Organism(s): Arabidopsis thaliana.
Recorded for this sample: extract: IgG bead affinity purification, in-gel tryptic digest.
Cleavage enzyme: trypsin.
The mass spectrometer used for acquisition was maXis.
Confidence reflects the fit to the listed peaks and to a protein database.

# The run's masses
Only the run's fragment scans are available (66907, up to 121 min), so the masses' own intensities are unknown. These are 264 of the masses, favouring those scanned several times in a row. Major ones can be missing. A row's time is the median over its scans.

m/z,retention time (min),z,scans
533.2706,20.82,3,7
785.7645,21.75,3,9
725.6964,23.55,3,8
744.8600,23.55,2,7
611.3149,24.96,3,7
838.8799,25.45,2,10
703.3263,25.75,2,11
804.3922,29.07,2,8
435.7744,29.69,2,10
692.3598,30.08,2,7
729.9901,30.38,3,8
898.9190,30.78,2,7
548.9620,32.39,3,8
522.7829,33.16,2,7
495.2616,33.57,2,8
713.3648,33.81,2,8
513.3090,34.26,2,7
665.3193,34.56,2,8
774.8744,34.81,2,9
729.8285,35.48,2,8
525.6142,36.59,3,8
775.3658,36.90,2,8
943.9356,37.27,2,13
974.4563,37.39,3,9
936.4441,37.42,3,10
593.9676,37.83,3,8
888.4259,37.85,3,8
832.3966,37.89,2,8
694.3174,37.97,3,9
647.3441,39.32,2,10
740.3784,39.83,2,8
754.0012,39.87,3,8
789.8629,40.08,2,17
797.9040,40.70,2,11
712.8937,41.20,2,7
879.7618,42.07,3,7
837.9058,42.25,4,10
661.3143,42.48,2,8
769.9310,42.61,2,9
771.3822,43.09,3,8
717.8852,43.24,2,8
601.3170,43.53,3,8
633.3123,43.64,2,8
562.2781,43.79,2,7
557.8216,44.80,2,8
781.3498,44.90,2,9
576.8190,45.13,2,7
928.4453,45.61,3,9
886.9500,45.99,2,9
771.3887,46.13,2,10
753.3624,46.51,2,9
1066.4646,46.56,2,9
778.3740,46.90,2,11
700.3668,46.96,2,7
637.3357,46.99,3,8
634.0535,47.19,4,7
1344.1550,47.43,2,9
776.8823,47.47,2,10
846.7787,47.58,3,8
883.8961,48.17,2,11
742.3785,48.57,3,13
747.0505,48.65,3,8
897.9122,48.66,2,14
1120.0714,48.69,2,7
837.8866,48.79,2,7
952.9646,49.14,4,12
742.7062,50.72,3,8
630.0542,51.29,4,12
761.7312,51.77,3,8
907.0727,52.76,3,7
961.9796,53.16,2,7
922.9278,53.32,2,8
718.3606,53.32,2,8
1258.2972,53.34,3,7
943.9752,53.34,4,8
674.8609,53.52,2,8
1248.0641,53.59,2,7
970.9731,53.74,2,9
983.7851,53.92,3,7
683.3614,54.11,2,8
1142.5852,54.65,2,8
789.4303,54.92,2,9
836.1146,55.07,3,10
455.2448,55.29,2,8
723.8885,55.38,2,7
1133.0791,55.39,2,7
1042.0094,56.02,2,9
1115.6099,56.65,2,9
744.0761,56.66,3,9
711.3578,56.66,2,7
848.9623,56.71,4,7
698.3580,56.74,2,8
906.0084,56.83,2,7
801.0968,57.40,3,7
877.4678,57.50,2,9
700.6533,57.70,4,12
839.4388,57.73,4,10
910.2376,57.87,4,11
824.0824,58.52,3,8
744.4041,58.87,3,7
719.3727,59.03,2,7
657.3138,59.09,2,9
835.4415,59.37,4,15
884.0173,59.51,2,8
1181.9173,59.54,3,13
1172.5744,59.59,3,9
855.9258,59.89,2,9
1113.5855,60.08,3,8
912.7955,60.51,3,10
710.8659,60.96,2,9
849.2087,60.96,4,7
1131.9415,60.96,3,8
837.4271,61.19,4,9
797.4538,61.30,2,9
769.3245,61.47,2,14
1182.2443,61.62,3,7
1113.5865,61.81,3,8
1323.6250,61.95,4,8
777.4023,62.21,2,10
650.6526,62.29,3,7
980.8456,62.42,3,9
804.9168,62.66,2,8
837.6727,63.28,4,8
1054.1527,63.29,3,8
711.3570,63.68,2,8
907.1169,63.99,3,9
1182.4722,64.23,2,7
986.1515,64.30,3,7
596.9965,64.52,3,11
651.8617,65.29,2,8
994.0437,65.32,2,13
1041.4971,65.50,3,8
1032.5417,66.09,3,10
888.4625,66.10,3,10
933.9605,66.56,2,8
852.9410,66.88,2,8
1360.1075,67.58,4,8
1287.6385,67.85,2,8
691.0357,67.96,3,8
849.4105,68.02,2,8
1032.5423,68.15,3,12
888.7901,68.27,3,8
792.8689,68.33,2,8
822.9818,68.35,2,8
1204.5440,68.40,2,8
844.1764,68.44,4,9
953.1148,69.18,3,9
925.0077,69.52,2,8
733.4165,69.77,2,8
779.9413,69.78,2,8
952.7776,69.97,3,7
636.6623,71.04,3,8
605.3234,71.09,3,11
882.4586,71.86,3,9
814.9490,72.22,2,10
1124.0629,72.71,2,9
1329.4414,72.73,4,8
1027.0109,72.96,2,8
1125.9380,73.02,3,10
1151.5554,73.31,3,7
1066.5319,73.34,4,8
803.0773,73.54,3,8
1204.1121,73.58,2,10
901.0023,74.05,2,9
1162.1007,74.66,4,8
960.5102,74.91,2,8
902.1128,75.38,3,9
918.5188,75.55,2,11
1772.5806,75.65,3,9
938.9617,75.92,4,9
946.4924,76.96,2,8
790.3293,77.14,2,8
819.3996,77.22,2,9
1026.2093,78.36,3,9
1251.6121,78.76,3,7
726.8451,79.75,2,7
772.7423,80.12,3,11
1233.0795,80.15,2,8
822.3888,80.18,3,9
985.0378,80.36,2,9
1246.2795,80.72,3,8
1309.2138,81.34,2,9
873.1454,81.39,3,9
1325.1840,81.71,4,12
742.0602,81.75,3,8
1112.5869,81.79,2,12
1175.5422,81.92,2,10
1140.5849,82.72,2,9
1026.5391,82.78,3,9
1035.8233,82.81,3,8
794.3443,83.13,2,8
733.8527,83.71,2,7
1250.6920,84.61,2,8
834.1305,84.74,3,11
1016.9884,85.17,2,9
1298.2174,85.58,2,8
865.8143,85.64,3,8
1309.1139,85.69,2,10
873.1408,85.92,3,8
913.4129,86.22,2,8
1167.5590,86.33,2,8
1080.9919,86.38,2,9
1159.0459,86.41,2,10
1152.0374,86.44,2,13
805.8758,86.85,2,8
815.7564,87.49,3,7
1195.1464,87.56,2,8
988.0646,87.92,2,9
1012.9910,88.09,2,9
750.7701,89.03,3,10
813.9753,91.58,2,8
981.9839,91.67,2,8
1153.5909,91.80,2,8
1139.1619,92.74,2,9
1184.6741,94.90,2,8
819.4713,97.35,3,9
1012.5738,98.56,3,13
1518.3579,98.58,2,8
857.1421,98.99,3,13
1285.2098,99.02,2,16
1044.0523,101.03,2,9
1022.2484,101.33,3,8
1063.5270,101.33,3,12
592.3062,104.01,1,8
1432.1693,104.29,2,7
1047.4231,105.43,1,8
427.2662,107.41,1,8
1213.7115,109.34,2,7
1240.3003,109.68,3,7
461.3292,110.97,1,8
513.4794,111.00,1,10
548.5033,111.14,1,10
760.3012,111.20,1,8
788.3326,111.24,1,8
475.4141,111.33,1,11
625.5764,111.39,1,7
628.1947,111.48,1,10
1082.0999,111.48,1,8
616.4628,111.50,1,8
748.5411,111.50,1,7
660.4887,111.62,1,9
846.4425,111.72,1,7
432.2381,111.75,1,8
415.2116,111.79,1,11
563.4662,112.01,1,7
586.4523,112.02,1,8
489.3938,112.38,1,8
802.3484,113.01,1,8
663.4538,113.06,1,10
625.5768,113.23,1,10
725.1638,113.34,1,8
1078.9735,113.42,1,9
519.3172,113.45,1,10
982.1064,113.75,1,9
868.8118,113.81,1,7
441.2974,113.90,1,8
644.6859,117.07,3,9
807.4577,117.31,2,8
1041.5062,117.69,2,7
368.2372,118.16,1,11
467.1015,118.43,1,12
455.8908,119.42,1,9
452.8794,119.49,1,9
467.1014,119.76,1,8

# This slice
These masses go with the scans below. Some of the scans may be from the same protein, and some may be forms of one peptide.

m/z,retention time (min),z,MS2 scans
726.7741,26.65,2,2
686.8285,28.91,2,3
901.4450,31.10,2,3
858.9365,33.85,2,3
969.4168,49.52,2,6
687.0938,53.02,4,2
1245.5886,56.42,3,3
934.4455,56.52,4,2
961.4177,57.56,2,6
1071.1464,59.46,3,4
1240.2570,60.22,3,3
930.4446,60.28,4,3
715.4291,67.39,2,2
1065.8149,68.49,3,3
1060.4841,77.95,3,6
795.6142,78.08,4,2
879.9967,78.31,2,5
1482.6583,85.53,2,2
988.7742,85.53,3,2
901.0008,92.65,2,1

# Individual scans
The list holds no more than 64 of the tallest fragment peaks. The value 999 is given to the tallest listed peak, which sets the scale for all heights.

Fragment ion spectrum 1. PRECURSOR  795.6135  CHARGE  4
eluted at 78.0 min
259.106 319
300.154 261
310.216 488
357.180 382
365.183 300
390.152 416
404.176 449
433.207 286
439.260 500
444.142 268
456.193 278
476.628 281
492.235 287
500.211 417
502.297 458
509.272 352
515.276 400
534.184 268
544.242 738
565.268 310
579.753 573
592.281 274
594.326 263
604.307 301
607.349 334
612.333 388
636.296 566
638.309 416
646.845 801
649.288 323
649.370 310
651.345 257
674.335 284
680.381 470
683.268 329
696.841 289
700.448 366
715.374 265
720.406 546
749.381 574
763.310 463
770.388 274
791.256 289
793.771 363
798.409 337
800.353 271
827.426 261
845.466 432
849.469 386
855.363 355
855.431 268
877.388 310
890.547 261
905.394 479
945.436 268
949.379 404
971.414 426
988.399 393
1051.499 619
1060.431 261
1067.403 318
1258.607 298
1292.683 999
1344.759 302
Call: EVEDSELADVAAVSAGNNDEIGNMIAEAMSK 60%
Interpreted peaks:
y10 1051.499
y7 749.381
y6 636.296
y12-H2O++ 638.309
b9 988.399
b8-H2O 855.363
y5 565.268
y3 365.183

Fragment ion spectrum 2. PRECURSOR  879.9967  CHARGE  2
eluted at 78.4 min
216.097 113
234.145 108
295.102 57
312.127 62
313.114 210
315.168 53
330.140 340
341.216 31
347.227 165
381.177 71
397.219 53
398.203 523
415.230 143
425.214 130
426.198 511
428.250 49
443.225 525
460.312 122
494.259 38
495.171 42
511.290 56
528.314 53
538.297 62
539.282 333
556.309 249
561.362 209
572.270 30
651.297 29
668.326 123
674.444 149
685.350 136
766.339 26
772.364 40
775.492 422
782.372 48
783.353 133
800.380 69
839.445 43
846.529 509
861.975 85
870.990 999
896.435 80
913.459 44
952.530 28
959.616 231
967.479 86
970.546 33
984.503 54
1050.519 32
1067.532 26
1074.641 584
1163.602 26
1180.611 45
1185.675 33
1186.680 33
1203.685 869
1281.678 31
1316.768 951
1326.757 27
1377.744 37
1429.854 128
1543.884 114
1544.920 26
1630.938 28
Call: QSNILEDLATLTLLSK 99%
Interpreted peaks:
prec-H2O++ 870.990
y12 1316.768
y11 1203.685
y10 1074.641
b4 443.225
b4-NH3 426.198
y8 846.529
y7 775.492
b3 330.140
b5-NH3 539.282
b5 556.309
y9 959.616
b3-NH3 313.114
y5 561.362
y3 347.227
y6 674.444
a4 415.230
b6 685.350
b7-NH3 783.353
b4-H2O 425.214
y13 1429.854
b6-NH3 668.326
y4 460.312
y14 1543.884
b2 216.097
y2 234.145
b9-NH3 967.479
b8-NH3 896.435
b7 800.380
b5-H2O 538.297
b3-H2O 312.127
b9 984.503
a5 528.314
internal SNI 315.168
internal SNIL 428.250
b7-H2O 782.372
b11-H2O 1180.611
b8 913.459
y11-H2O 13C 1186.680
y11-H2O 1185.675
internal NIL 341.216
b12-H2O 1281.678
y15 1630.938
b10-H2O 1067.532

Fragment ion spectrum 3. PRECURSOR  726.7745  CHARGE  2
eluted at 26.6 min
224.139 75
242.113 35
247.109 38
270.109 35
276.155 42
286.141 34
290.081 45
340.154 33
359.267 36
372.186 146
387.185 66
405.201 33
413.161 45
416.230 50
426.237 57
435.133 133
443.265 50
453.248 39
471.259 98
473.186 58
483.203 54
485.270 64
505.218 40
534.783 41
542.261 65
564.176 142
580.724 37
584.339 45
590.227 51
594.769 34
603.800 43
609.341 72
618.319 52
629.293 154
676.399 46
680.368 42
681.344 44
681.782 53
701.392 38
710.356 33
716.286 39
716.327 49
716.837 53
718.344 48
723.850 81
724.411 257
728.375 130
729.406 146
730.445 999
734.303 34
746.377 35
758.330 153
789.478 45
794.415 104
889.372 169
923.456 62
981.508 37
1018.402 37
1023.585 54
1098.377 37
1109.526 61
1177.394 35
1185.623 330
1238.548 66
Call: (-17.03)-QYC(+57.02)EMESHEEK 99%
Interpreted peaks:
y7 889.372
y5 629.293
y6 758.330
b4 564.176
b3 435.133
y3-H2O 387.185
y4 542.261
y2 276.155
a2 247.109
y8 1018.402
y9-H2O++ 580.724
b9 1177.394
y3 405.201

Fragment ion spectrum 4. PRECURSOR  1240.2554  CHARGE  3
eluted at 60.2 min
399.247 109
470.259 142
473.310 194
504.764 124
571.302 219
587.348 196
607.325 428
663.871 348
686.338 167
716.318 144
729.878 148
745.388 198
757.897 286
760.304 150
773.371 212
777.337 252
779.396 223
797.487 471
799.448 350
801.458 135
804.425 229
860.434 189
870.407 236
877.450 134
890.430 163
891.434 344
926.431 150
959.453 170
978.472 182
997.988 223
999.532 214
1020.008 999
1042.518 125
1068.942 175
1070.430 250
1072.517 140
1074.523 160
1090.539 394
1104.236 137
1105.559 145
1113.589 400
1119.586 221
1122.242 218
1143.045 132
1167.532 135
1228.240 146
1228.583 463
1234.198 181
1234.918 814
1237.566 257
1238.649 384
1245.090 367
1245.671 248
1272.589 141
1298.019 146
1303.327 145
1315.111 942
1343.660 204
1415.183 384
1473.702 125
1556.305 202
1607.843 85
Call: LESGFNELSISSGGGGGYGSGSGFGMISDVDPINTKPK 60%
Interpreted peaks:
y28++ 1315.111
y7 797.487
y11++ 607.325
b10 1090.539
y30++ 1415.183
y12++ 663.871
y14++ 757.897
b7 777.337
y5 587.348
y4 473.310
b9-H2O 959.453
b8 890.430
b7-NH3 760.304
b10-H2O 1072.517
y7++ 399.247

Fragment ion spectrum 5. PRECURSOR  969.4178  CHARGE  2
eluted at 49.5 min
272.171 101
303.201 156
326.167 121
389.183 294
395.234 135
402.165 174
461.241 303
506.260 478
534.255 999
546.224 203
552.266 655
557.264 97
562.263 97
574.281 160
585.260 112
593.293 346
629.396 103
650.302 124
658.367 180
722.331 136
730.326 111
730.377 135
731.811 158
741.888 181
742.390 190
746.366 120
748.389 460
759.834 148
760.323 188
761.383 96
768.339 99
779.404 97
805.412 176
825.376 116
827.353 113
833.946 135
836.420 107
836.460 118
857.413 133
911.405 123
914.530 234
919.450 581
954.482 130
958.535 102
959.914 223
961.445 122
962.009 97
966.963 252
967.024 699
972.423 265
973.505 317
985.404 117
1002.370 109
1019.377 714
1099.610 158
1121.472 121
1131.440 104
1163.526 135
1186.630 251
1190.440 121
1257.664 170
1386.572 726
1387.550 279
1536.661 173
Call: EPEPVPVGNPM(+15.99)DNSGYGY 90%
Interpreted peaks:
b5-H2O 534.255
y13 1386.572
y9 1019.377
b5 552.266
b9 919.450
b7 748.389
y5 546.224
b8 805.412
y3 402.165
b15 1536.661
b7-H2O 730.377
y11 1190.440

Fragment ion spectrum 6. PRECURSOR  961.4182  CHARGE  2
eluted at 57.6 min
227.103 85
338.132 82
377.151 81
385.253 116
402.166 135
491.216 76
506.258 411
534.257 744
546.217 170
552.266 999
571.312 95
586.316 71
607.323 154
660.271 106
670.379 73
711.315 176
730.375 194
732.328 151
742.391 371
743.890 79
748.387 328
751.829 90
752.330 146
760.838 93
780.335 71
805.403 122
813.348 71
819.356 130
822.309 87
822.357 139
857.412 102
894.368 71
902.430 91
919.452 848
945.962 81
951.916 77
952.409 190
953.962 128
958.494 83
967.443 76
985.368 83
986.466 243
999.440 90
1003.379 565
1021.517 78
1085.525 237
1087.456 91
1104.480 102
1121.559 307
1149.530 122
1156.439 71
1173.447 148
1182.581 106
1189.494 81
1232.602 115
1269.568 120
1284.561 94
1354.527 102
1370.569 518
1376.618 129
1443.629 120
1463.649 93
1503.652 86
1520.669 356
Against scan 5, this peptide measures about 16.00 Da lighter. Recurring here: scan 5's b5, b7, b8, b9, y3 and y5. Shifted by that mass: scan 5's b15 to 1520.669, y9 to 1003.379, y13 to 1370.569.
Call: EPEPVPVGNPMDNSGYGY 99%
Interpreted peaks:
b5 552.266
b9 919.452
b5-H2O 534.257
y9 1003.379
y13 1370.569
b15 1520.669
b7 748.387
b7-H2O 730.375
prec-H2O++ 952.409
y5 546.217
y3 402.166
b13 1376.618
b8 805.403
b14 1463.649
b9-NH3 902.430
b15-NH3 1503.652
b2 227.103
y9-H2O 985.368
b3-H2O 338.132
y11-H2O 1156.439

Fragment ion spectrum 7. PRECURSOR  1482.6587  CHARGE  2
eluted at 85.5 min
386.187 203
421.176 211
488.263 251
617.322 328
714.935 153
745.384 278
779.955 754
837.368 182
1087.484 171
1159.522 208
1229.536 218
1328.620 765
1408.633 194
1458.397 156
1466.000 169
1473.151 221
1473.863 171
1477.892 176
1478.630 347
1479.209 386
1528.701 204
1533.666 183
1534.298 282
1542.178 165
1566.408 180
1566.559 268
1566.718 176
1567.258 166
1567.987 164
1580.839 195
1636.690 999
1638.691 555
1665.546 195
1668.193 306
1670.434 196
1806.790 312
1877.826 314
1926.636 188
Call: EVEDSELADVAAVSAGNNDEIGNMIAEAM 60%
Interpreted peaks:
y16 1636.690
b13 1328.620
y14 1478.630
y19 1877.826
y18 1806.790
b12 1229.536
y4 421.176
b10 1087.484

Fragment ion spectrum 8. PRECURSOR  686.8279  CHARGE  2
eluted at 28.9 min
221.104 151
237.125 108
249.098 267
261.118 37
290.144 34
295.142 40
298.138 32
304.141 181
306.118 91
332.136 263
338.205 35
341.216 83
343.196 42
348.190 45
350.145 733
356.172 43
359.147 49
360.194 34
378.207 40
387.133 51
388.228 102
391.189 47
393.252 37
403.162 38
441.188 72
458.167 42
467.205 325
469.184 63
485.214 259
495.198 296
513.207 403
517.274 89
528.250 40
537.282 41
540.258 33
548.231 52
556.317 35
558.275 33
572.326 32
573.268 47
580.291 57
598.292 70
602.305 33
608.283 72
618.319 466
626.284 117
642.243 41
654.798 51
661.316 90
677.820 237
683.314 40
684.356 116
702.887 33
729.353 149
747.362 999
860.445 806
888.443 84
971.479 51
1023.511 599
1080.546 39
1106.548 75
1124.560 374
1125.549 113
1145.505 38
Call: (-17.03)-QHTYIETENVR 99%
Interpreted peaks:
y6 747.362
y7 860.445
b3 350.145
y8 1023.511
y5 618.319
b4 513.207
y9 1124.560
b4-H2O 495.198
b2 249.098
b3-H2O 332.136
a4 485.214
prec-H2O++ 677.820
a2 221.104
y6-H2O 729.353
b5 626.284
y3 388.228
y4 517.274
y9-H2O 1106.548
b5-H2O 608.283

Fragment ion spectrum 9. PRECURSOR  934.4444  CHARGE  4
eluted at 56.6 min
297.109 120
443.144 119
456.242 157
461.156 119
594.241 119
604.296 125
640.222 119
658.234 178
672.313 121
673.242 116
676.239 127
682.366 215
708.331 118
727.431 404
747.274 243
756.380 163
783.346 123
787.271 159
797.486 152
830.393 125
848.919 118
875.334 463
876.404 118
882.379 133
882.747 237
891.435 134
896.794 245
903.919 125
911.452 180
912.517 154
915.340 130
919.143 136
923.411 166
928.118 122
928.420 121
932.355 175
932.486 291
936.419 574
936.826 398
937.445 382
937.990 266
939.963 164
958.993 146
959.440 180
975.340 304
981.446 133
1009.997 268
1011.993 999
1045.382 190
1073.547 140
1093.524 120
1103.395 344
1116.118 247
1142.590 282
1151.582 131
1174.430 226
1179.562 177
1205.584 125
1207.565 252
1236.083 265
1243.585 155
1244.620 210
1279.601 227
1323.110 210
Call: LESGFNELSISSGGGGGYGSGSGFGM(+15.99)ISDVDPINTKPK 90%
Interpreted peaks:
y20++ 1011.993
y26++ 1236.083
y25++ 1207.565
y27++ 1279.601
y28++ 1323.110
y17++ 911.452
b9-H2O 959.440
y18++ 939.963
y8 912.517
y7 797.486
y21++ 1093.524

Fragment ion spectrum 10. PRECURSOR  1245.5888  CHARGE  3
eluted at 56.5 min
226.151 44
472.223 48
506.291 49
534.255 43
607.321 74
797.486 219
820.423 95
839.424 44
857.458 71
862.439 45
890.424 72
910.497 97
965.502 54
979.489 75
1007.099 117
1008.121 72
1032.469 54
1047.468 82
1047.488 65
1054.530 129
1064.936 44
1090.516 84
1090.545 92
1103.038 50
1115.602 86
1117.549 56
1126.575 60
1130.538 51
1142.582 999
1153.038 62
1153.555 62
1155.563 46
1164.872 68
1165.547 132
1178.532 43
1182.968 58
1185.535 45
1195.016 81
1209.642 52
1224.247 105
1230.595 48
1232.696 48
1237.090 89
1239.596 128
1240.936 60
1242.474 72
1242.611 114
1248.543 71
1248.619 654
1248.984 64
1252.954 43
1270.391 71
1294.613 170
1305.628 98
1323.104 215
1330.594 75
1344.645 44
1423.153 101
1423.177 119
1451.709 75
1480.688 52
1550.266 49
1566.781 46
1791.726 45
Call: LESGFNELSISSGGGGGYGSGSGFGM(+15.99)ISDVDPINTKPK 60%
Interpreted peaks:
y7 797.486
y28++ 1323.104
prec-H2O+++ 1239.596
y30++ 1423.177
prec-CH4SO+++ 1224.247
b10 1090.545
y11++ 607.321
b8 890.424
y36+++ 1164.872
y9++ 506.291
y15++ 839.424
b5 534.255

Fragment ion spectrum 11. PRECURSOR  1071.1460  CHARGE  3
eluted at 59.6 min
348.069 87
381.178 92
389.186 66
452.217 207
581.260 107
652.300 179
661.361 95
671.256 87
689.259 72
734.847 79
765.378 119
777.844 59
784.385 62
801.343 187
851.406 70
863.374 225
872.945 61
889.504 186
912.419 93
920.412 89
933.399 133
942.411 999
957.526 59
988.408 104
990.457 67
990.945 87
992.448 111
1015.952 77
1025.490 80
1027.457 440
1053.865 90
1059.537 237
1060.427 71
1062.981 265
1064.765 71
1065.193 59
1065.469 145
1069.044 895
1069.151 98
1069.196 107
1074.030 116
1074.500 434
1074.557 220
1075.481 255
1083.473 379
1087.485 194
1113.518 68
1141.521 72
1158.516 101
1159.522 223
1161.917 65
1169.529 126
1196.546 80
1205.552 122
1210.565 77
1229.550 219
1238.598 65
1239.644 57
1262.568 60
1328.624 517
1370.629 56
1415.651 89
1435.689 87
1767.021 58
Call: EVEDSELADVAAVSAGNNDEIGNM(+15.99)IAEAM(+15.99)SK 99%
Interpreted peaks:
y18++ 942.411
b13 1328.624
y20++ 1027.457
y10 1083.473
y21++ 1062.981
y16++ 863.374
b12 1229.550
y4 452.217
b10 1087.485
y6 652.300
prec-NH3+++ 1065.469
y18-H2O++ 933.399
y24++ 1205.552
y7 765.378
y5 581.260
b9 988.408
b11 1158.516
y8 912.419
y3 381.178
b14 1415.651
b6-H2O 671.256
y11 1196.546
b6 689.259
y14++ 777.844

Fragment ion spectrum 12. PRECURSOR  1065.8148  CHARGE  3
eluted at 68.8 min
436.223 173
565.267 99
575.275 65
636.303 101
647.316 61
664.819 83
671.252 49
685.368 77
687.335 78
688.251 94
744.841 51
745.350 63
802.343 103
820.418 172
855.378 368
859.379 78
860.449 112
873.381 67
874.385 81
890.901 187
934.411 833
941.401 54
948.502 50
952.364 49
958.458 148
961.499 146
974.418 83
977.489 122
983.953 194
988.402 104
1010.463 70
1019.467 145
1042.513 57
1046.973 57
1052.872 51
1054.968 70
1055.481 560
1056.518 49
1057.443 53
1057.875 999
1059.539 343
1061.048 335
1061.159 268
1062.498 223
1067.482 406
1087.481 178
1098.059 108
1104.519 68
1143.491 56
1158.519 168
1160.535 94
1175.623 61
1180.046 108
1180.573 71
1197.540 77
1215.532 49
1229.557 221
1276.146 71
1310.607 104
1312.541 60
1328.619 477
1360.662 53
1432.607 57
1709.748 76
Relative to scan 11, this peptide measures about 15.99 Da lighter. Shared peaks include scan 11's b9, b10, b11, b12 and b13. Shifted by that mass: scan 11's y4 to 436.223, y5 to 565.267, y6 to 636.303, y10 to 1067.482, y11 to 1180.573.
Call: EVEDSELADVAAVSAGNNDEIGNM(+15.99)IAEAMSK 99%
Interpreted peaks:
y18++ 934.411
b13 1328.619
y10 1067.482
y16++ 855.378
b12 1229.557
y19++ 983.953
y17++ 890.901
b10 1087.481
y4 436.223
b11 1158.519
y20++ 1019.467
b13-H2O 1310.607
b9 988.402
b7 802.343
y6 636.303
y5 565.267
y24++ 1197.540
y16 1709.748
y11 1180.573
y9 1010.463
y22++ 1104.519
b8 873.381
b6-H2O 671.252

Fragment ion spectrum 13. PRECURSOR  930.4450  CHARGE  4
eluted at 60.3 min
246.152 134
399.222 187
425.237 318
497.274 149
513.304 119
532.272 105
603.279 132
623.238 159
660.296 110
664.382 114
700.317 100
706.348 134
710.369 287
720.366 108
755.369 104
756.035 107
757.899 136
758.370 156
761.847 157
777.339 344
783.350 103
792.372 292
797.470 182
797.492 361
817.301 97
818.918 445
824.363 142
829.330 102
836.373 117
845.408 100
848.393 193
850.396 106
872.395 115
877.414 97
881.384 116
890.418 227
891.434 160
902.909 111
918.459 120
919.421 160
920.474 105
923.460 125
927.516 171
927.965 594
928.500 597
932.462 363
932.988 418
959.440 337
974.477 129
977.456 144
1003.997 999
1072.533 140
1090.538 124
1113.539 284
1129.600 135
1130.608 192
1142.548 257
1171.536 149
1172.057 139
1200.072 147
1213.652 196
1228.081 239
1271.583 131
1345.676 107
Relative to scan 9, the neutral mass is about 16.00 Da lighter. The peaks in common include that scan's y7. Shifted by that mass, divided by the ion's charge: that scan's y20++ to 1003.997, y26++ to 1228.081, y27++ to 1271.583.
Call: LESGFNELSISSGGGGGYGSGSGFGMISDVDPINTKPK 90%
Interpreted peaks:
y20++ 1003.997
y7 797.492
b7 777.339
b9-H2O 959.440
internal VDPI 425.237
y23++ 1142.548
y26++ 1228.081
b8 890.418
y11 1213.652
b9 977.456
b10-H2O 1072.533
y14++ 757.899
y27++ 1271.583
y18-NH3++ 923.460
b10 1090.538

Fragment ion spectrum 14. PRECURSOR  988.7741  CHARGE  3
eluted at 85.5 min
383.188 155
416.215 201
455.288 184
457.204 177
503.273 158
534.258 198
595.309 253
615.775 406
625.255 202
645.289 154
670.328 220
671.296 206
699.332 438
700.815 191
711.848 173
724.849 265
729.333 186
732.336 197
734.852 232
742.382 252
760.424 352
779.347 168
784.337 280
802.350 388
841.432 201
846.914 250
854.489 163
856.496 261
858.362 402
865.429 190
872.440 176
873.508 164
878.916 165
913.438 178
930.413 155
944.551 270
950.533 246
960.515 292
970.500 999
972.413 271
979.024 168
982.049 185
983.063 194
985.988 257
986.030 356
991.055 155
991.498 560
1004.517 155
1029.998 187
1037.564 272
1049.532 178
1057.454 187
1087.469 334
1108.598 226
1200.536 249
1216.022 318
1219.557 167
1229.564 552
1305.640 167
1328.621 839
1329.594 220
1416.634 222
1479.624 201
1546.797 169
Compared with scan 12, the neutral mass is about 231.12 Da lighter. Recurring here: that scan's b7, b10, b12 and b13. Shifted by that mass: scan 12's y9 to 779.347 (y7 here).
Call: EVEDSELADVAAVSAGNNDEIGNMIAEAM 60%
Interpreted peaks:
b13 1328.621
b12 1229.564
b7 802.350
b10 1087.469
b7-H2O 784.337
y5 534.258
y7 779.347

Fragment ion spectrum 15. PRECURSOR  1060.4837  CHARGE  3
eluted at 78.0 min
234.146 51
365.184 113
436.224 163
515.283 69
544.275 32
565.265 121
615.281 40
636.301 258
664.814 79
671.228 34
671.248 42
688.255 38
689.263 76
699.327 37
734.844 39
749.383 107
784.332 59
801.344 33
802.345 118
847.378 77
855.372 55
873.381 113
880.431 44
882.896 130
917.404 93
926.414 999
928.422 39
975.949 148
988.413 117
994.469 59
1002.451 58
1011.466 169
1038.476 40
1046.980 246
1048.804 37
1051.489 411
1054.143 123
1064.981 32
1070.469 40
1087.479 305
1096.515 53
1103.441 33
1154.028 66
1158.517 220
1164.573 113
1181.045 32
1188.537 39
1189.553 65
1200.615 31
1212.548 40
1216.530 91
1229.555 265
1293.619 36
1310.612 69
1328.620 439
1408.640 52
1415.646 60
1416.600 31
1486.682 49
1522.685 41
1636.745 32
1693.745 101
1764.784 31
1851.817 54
Relative to scan 12, the neutral mass is about 15.99 Da lighter. Shared peaks include that scan's b9, b10, b11, b12, b13, y4, y5 and y6. Moved by the same mass, divided by the ion's charge: scan 12's y9 to 994.469, y10 to 1051.489, y11 to 1164.573, y16 to 1693.745, y16++ to 847.378.
Call: EVEDSELADVAAVSAGNNDEIGNMIAEAMSK 99%
Interpreted peaks:
y18++ 926.414
b13 1328.620
y10 1051.489
b10 1087.479
b12 1229.555
y6 636.301
y21++ 1046.980
b11 1158.517
y20++ 1011.466
y4 436.224
y19++ 975.949
y17++ 882.896
y5 565.265
b7 802.345
b9 988.413
b8 873.381
y11 1164.573
y3 365.184
y7 749.383
y16 1693.745
y18-H2O++ 917.404
y16++ 847.378
b6 689.263
y26++ 1310.612
y23++ 1154.028
y24++ 1189.553
b14 1415.646
y9 994.469
b7-H2O 784.332
y20-H2O++ 1002.451
b8-H2O 855.372
y18 1851.817
y22++ 1096.515
y13 1408.640
y2 234.146
b15 1486.682
y8 880.431
b6-H2O 671.248
y14 1522.685
y21-NH3++ 1038.476
y12 1293.619
y15 1636.745
y24-NH3++ 1181.045
y17 1764.784

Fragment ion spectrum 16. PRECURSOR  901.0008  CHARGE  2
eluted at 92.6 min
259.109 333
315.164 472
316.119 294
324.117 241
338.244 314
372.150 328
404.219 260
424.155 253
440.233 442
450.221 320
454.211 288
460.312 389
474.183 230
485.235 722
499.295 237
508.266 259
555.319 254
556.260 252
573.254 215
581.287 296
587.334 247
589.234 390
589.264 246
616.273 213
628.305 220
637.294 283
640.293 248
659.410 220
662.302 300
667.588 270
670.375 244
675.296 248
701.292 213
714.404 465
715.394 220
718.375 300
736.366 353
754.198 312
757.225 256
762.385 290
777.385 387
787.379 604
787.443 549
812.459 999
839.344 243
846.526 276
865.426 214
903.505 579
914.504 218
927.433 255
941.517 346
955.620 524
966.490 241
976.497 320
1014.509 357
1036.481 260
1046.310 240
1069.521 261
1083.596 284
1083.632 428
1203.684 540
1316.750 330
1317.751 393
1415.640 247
Call: (+42.01)-QSNILEDLATLTLLSK 40%
Interpreted peaks:
b4 485.235
y11 1203.684
y12 13C 1317.751
y4 460.312
y12 1316.750
b3 372.150
b5-NH3 581.287
y8 846.526

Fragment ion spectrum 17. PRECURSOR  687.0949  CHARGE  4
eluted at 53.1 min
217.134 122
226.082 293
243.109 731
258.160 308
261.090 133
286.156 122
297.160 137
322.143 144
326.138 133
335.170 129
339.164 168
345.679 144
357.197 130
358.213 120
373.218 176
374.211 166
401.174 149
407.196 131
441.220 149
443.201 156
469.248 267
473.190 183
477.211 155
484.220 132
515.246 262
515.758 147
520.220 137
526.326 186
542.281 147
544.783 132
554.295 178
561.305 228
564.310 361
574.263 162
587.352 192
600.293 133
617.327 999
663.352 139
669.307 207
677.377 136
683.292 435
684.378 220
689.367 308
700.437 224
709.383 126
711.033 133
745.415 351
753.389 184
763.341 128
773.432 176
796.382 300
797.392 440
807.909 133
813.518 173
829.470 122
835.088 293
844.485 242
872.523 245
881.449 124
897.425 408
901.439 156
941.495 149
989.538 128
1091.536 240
Call: NQLMESLKAEGEDVIEDVKPTGQSK 90%
Interpreted peaks:
y6 617.327
b2 243.109
y22+++ 797.392
y7 745.415
b2-NH3 226.082
y23+++ 835.088
y8 844.485
y7++ 373.218
b3-NH3 339.164
y17++ 901.439
y9-H2O 941.495
y6-NH3 600.293
y10++ 544.783

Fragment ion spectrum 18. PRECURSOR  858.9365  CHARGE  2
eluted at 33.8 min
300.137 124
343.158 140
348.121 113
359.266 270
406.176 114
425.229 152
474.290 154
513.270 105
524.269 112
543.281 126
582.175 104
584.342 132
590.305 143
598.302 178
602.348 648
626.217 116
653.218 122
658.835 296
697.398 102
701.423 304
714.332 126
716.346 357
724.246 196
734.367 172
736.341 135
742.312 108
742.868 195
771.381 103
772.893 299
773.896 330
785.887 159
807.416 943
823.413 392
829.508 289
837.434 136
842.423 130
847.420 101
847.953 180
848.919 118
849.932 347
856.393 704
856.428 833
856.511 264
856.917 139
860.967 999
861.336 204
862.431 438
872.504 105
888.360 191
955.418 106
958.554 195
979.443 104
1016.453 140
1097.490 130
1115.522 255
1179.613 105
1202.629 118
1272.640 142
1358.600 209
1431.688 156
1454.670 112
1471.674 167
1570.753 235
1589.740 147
Call: ATLDNDEEKVGADIVK 99%
Interpreted peaks:
y6 602.348
y15++ 823.413
y13++ 716.346
prec-H2O++ 849.932
y7 701.423
y14++ 772.893
y12++ 658.835
y8 829.508
y3 359.266
b10 1115.522
b15 1570.753
b13 1358.600
y9 958.554
b8 888.360
b14 1471.674
b15++ 785.887
y13 1431.688
y4 474.290
b9 1016.453
internal LDN 343.158
b14++ 736.341
y6-H2O 584.342
b10-H2O 1097.490
y11 1202.629
b14-NH3 1454.670

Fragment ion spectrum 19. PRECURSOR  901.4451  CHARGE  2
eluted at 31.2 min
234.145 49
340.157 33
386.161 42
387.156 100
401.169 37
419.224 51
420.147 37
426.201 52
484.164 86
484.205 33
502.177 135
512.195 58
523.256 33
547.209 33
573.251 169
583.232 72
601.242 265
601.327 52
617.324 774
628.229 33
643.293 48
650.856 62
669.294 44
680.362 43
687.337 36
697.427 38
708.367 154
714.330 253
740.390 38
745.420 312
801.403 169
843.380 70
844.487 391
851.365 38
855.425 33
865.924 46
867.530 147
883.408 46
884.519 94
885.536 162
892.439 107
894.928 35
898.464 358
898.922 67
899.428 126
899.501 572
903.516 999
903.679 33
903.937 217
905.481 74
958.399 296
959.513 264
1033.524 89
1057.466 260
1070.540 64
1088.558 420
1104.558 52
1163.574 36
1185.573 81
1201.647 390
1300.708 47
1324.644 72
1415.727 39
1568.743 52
Against scan 17, the neutral mass is about 943.47 Da lighter. Shared peaks include scan 17's y6, y7 and y8.
Call: AEGEDVIEDVKPTGQSK 99%
Interpreted peaks:
y6 617.324
y10 1088.558
y8 844.487
y11 1201.647
y7 745.420
b9 958.399
b6 601.242
y9 959.513
b10 1057.466
b7 714.330
a6 573.251
y15++ 801.403
y13++ 708.367
b5 502.177
prec-H2O++ 892.439
b5-H2O 484.164
b11 1185.573
b6-H2O 583.232
y10-H2O 1070.540
y12++ 650.856
b15 1568.743
y11++ 601.327
y4 419.224
y2 234.145
y12 1300.708
y16++ 865.924
y13 1415.727
internal GEDV 401.169

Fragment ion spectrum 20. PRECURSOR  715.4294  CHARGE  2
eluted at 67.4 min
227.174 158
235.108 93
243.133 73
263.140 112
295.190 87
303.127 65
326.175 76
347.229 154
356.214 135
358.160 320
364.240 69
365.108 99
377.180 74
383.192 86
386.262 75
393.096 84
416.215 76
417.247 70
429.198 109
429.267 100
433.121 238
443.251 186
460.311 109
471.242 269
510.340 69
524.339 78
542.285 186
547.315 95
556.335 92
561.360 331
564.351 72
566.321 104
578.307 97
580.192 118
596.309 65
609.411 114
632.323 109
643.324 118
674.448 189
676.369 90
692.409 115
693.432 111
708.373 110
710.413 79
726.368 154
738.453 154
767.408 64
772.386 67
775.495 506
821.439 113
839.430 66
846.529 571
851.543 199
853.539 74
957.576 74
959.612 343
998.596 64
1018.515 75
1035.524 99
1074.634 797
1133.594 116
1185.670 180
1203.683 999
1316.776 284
Relative to scan 2, the neutral mass is about 329.13 Da lighter. The peaks in common include scan 2's y5, y6, y7, y8, y9, y10, y11 and y12. Moved by the same mass: scan 2's b5 to 227.174 (b2 here), b6 to 356.214 (b3 here), b7 to 471.242 (b4 here).
Call: ILEDLATLTLLSK 99%
Interpreted peaks:
y11 1203.683
y10 1074.634
y8 846.529
y7 775.495
y9 959.612
y5 561.360
internal LED 358.160
y12 1316.776
b4 471.242
y6 674.448
a4 443.251
y11-H2O 1185.670
b2 227.174
y3 347.229
b3 356.214
internal EDLA 429.198
y4 460.311
b5-H2O 566.321
internal TLTL 429.267
internal LE 243.133

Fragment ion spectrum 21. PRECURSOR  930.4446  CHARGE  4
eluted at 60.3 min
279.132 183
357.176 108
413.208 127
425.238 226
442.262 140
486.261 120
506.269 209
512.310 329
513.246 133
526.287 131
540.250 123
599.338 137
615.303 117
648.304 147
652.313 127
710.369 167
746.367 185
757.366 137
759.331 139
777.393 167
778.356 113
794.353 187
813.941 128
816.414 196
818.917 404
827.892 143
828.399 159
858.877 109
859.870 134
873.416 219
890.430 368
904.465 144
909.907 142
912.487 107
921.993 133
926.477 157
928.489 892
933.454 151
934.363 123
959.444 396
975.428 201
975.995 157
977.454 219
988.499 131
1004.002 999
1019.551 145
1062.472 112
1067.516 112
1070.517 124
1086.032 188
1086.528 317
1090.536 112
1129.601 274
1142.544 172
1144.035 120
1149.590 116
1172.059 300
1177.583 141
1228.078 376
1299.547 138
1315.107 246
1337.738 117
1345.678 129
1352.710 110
The same precursor as scan 13 and at about the same time. Recurring here: scan 13's b8, b9, b10, y20++, y23++ and y26++.
Call: LESGFNELSISSGGGGGYGSGSGFGMISDVDPINTKPK 60%
Interpreted peaks:
y20++ 1004.002
b9-H2O 959.444
y26++ 1228.078
b8 890.430
y28++ 1315.107
internal VDPI 425.238
b9 977.454
y23++ 1142.544
b6 648.304
b11 1177.583
b7-H2O 759.331
b10 1090.536
internal NEL 357.176

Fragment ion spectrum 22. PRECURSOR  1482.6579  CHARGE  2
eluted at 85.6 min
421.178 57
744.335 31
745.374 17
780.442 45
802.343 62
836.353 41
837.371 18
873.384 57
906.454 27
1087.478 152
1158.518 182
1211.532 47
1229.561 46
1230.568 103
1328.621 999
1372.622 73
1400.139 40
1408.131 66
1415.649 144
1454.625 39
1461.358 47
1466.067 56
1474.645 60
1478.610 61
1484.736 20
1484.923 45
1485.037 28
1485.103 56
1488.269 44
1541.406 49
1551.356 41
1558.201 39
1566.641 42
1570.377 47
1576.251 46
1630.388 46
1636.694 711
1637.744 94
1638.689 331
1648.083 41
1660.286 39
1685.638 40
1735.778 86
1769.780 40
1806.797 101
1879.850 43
Relative to scan 15, the neutral mass is about 215.13 Da lighter. Recurring here: scan 15's b7, b8, b10, b11, b12, b13 and b14. Moved by the same mass: that scan's y6 to 421.178 (y4 here), y10 to 836.353 (y8 here), y16 to 1478.610 (y14 here), y18 to 1636.694 (y16 here).
Call: EVEDSELADVAAVSAGNNDEIGNMIAEAM 90%
Interpreted peaks:
b13 1328.621
y16 1636.694
b11 1158.518
b10 1087.478
b14 1415.649
y18 1806.797
y17 1735.778
b7 802.343
y14 1478.610
y4 421.178
b8 873.384
b12-H2O 1211.532
b12 1229.561
y8 836.353

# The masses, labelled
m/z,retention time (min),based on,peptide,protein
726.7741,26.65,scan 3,(-17.03)-QYC(+57.02)EMESHEEK,At5g05010
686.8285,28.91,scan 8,(-17.03)-QHTYIETENVR,At5g05010
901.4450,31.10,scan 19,AEGEDVIEDVKPTGQSK,At5g05010
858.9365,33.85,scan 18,ATLDNDEEKVGADIVK,CPN60B1
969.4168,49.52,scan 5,EPEPVPVGNPM(+15.99)DNSGYGY,CPN60B1
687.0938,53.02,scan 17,NQLMESLKAEGEDVIEDVKPTGQSK,At5g05010
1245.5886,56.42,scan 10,LESGFNELSISSGGGGGYGSGSGFGM(+15.99)ISDVDPINTKPK (uncertain),"At5g05010, if the peptide is right"
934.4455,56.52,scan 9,LESGFNELSISSGGGGGYGSGSGFGM(+15.99)ISDVDPINTKPK,At5g05010
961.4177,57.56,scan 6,EPEPVPVGNPMDNSGYGY,CPN60B1
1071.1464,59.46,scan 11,EVEDSELADVAAVSAGNNDEIGNM(+15.99)IAEAM(+15.99)SK,CPN60B1
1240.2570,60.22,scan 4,LESGFNELSISSGGGGGYGSGSGFGMISDVDPINTKPK (uncertain),"At5g05010, if the peptide is right"
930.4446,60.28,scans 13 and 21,LESGFNELSISSGGGGGYGSGSGFGMISDVDPINTKPK,At5g05010
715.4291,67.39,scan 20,ILEDLATLTLLSK,At5g05010
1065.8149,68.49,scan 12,EVEDSELADVAAVSAGNNDEIGNM(+15.99)IAEAMSK,CPN60B1
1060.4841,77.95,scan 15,EVEDSELADVAAVSAGNNDEIGNMIAEAMSK,CPN60B1
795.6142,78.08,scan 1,EVEDSELADVAAVSAGNNDEIGNMIAEAMSK (uncertain),"CPN60B1, if the peptide is right"
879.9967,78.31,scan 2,QSNILEDLATLTLLSK,At5g05010
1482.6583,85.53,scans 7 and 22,EVEDSELADVAAVSAGNNDEIGNMIAEAM,CPN60B1
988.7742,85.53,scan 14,EVEDSELADVAAVSAGNNDEIGNMIAEAM (uncertain),"CPN60B1, if the peptide is right"
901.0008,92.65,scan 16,(+42.01)-QSNILEDLATLTLLSK (only a guess),"At5g05010, if the peptide is right"

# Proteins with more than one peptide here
- Scans 2, 3, 8, 9, 13, 17, 19 and 20: 7 peptides of Coatomer subunit delta (At5g05010, Q93Y22). These scans cover residues 45-55, 73-88, 132-142, 190-227 and 251-275 of its 527 residues. Scans 4, 10, 16 and 21 may belong here too.
- Scans 5, 6, 11, 12, 15, 18 and 22: 4 peptides of Chaperonin 60 subunit beta 1, chloroplastic (CPN60B1, P21240). These scans cover residues 192-222, 485-500 and 583-600 of its 600 residues. Scans 1, 7 and 14 may belong here too.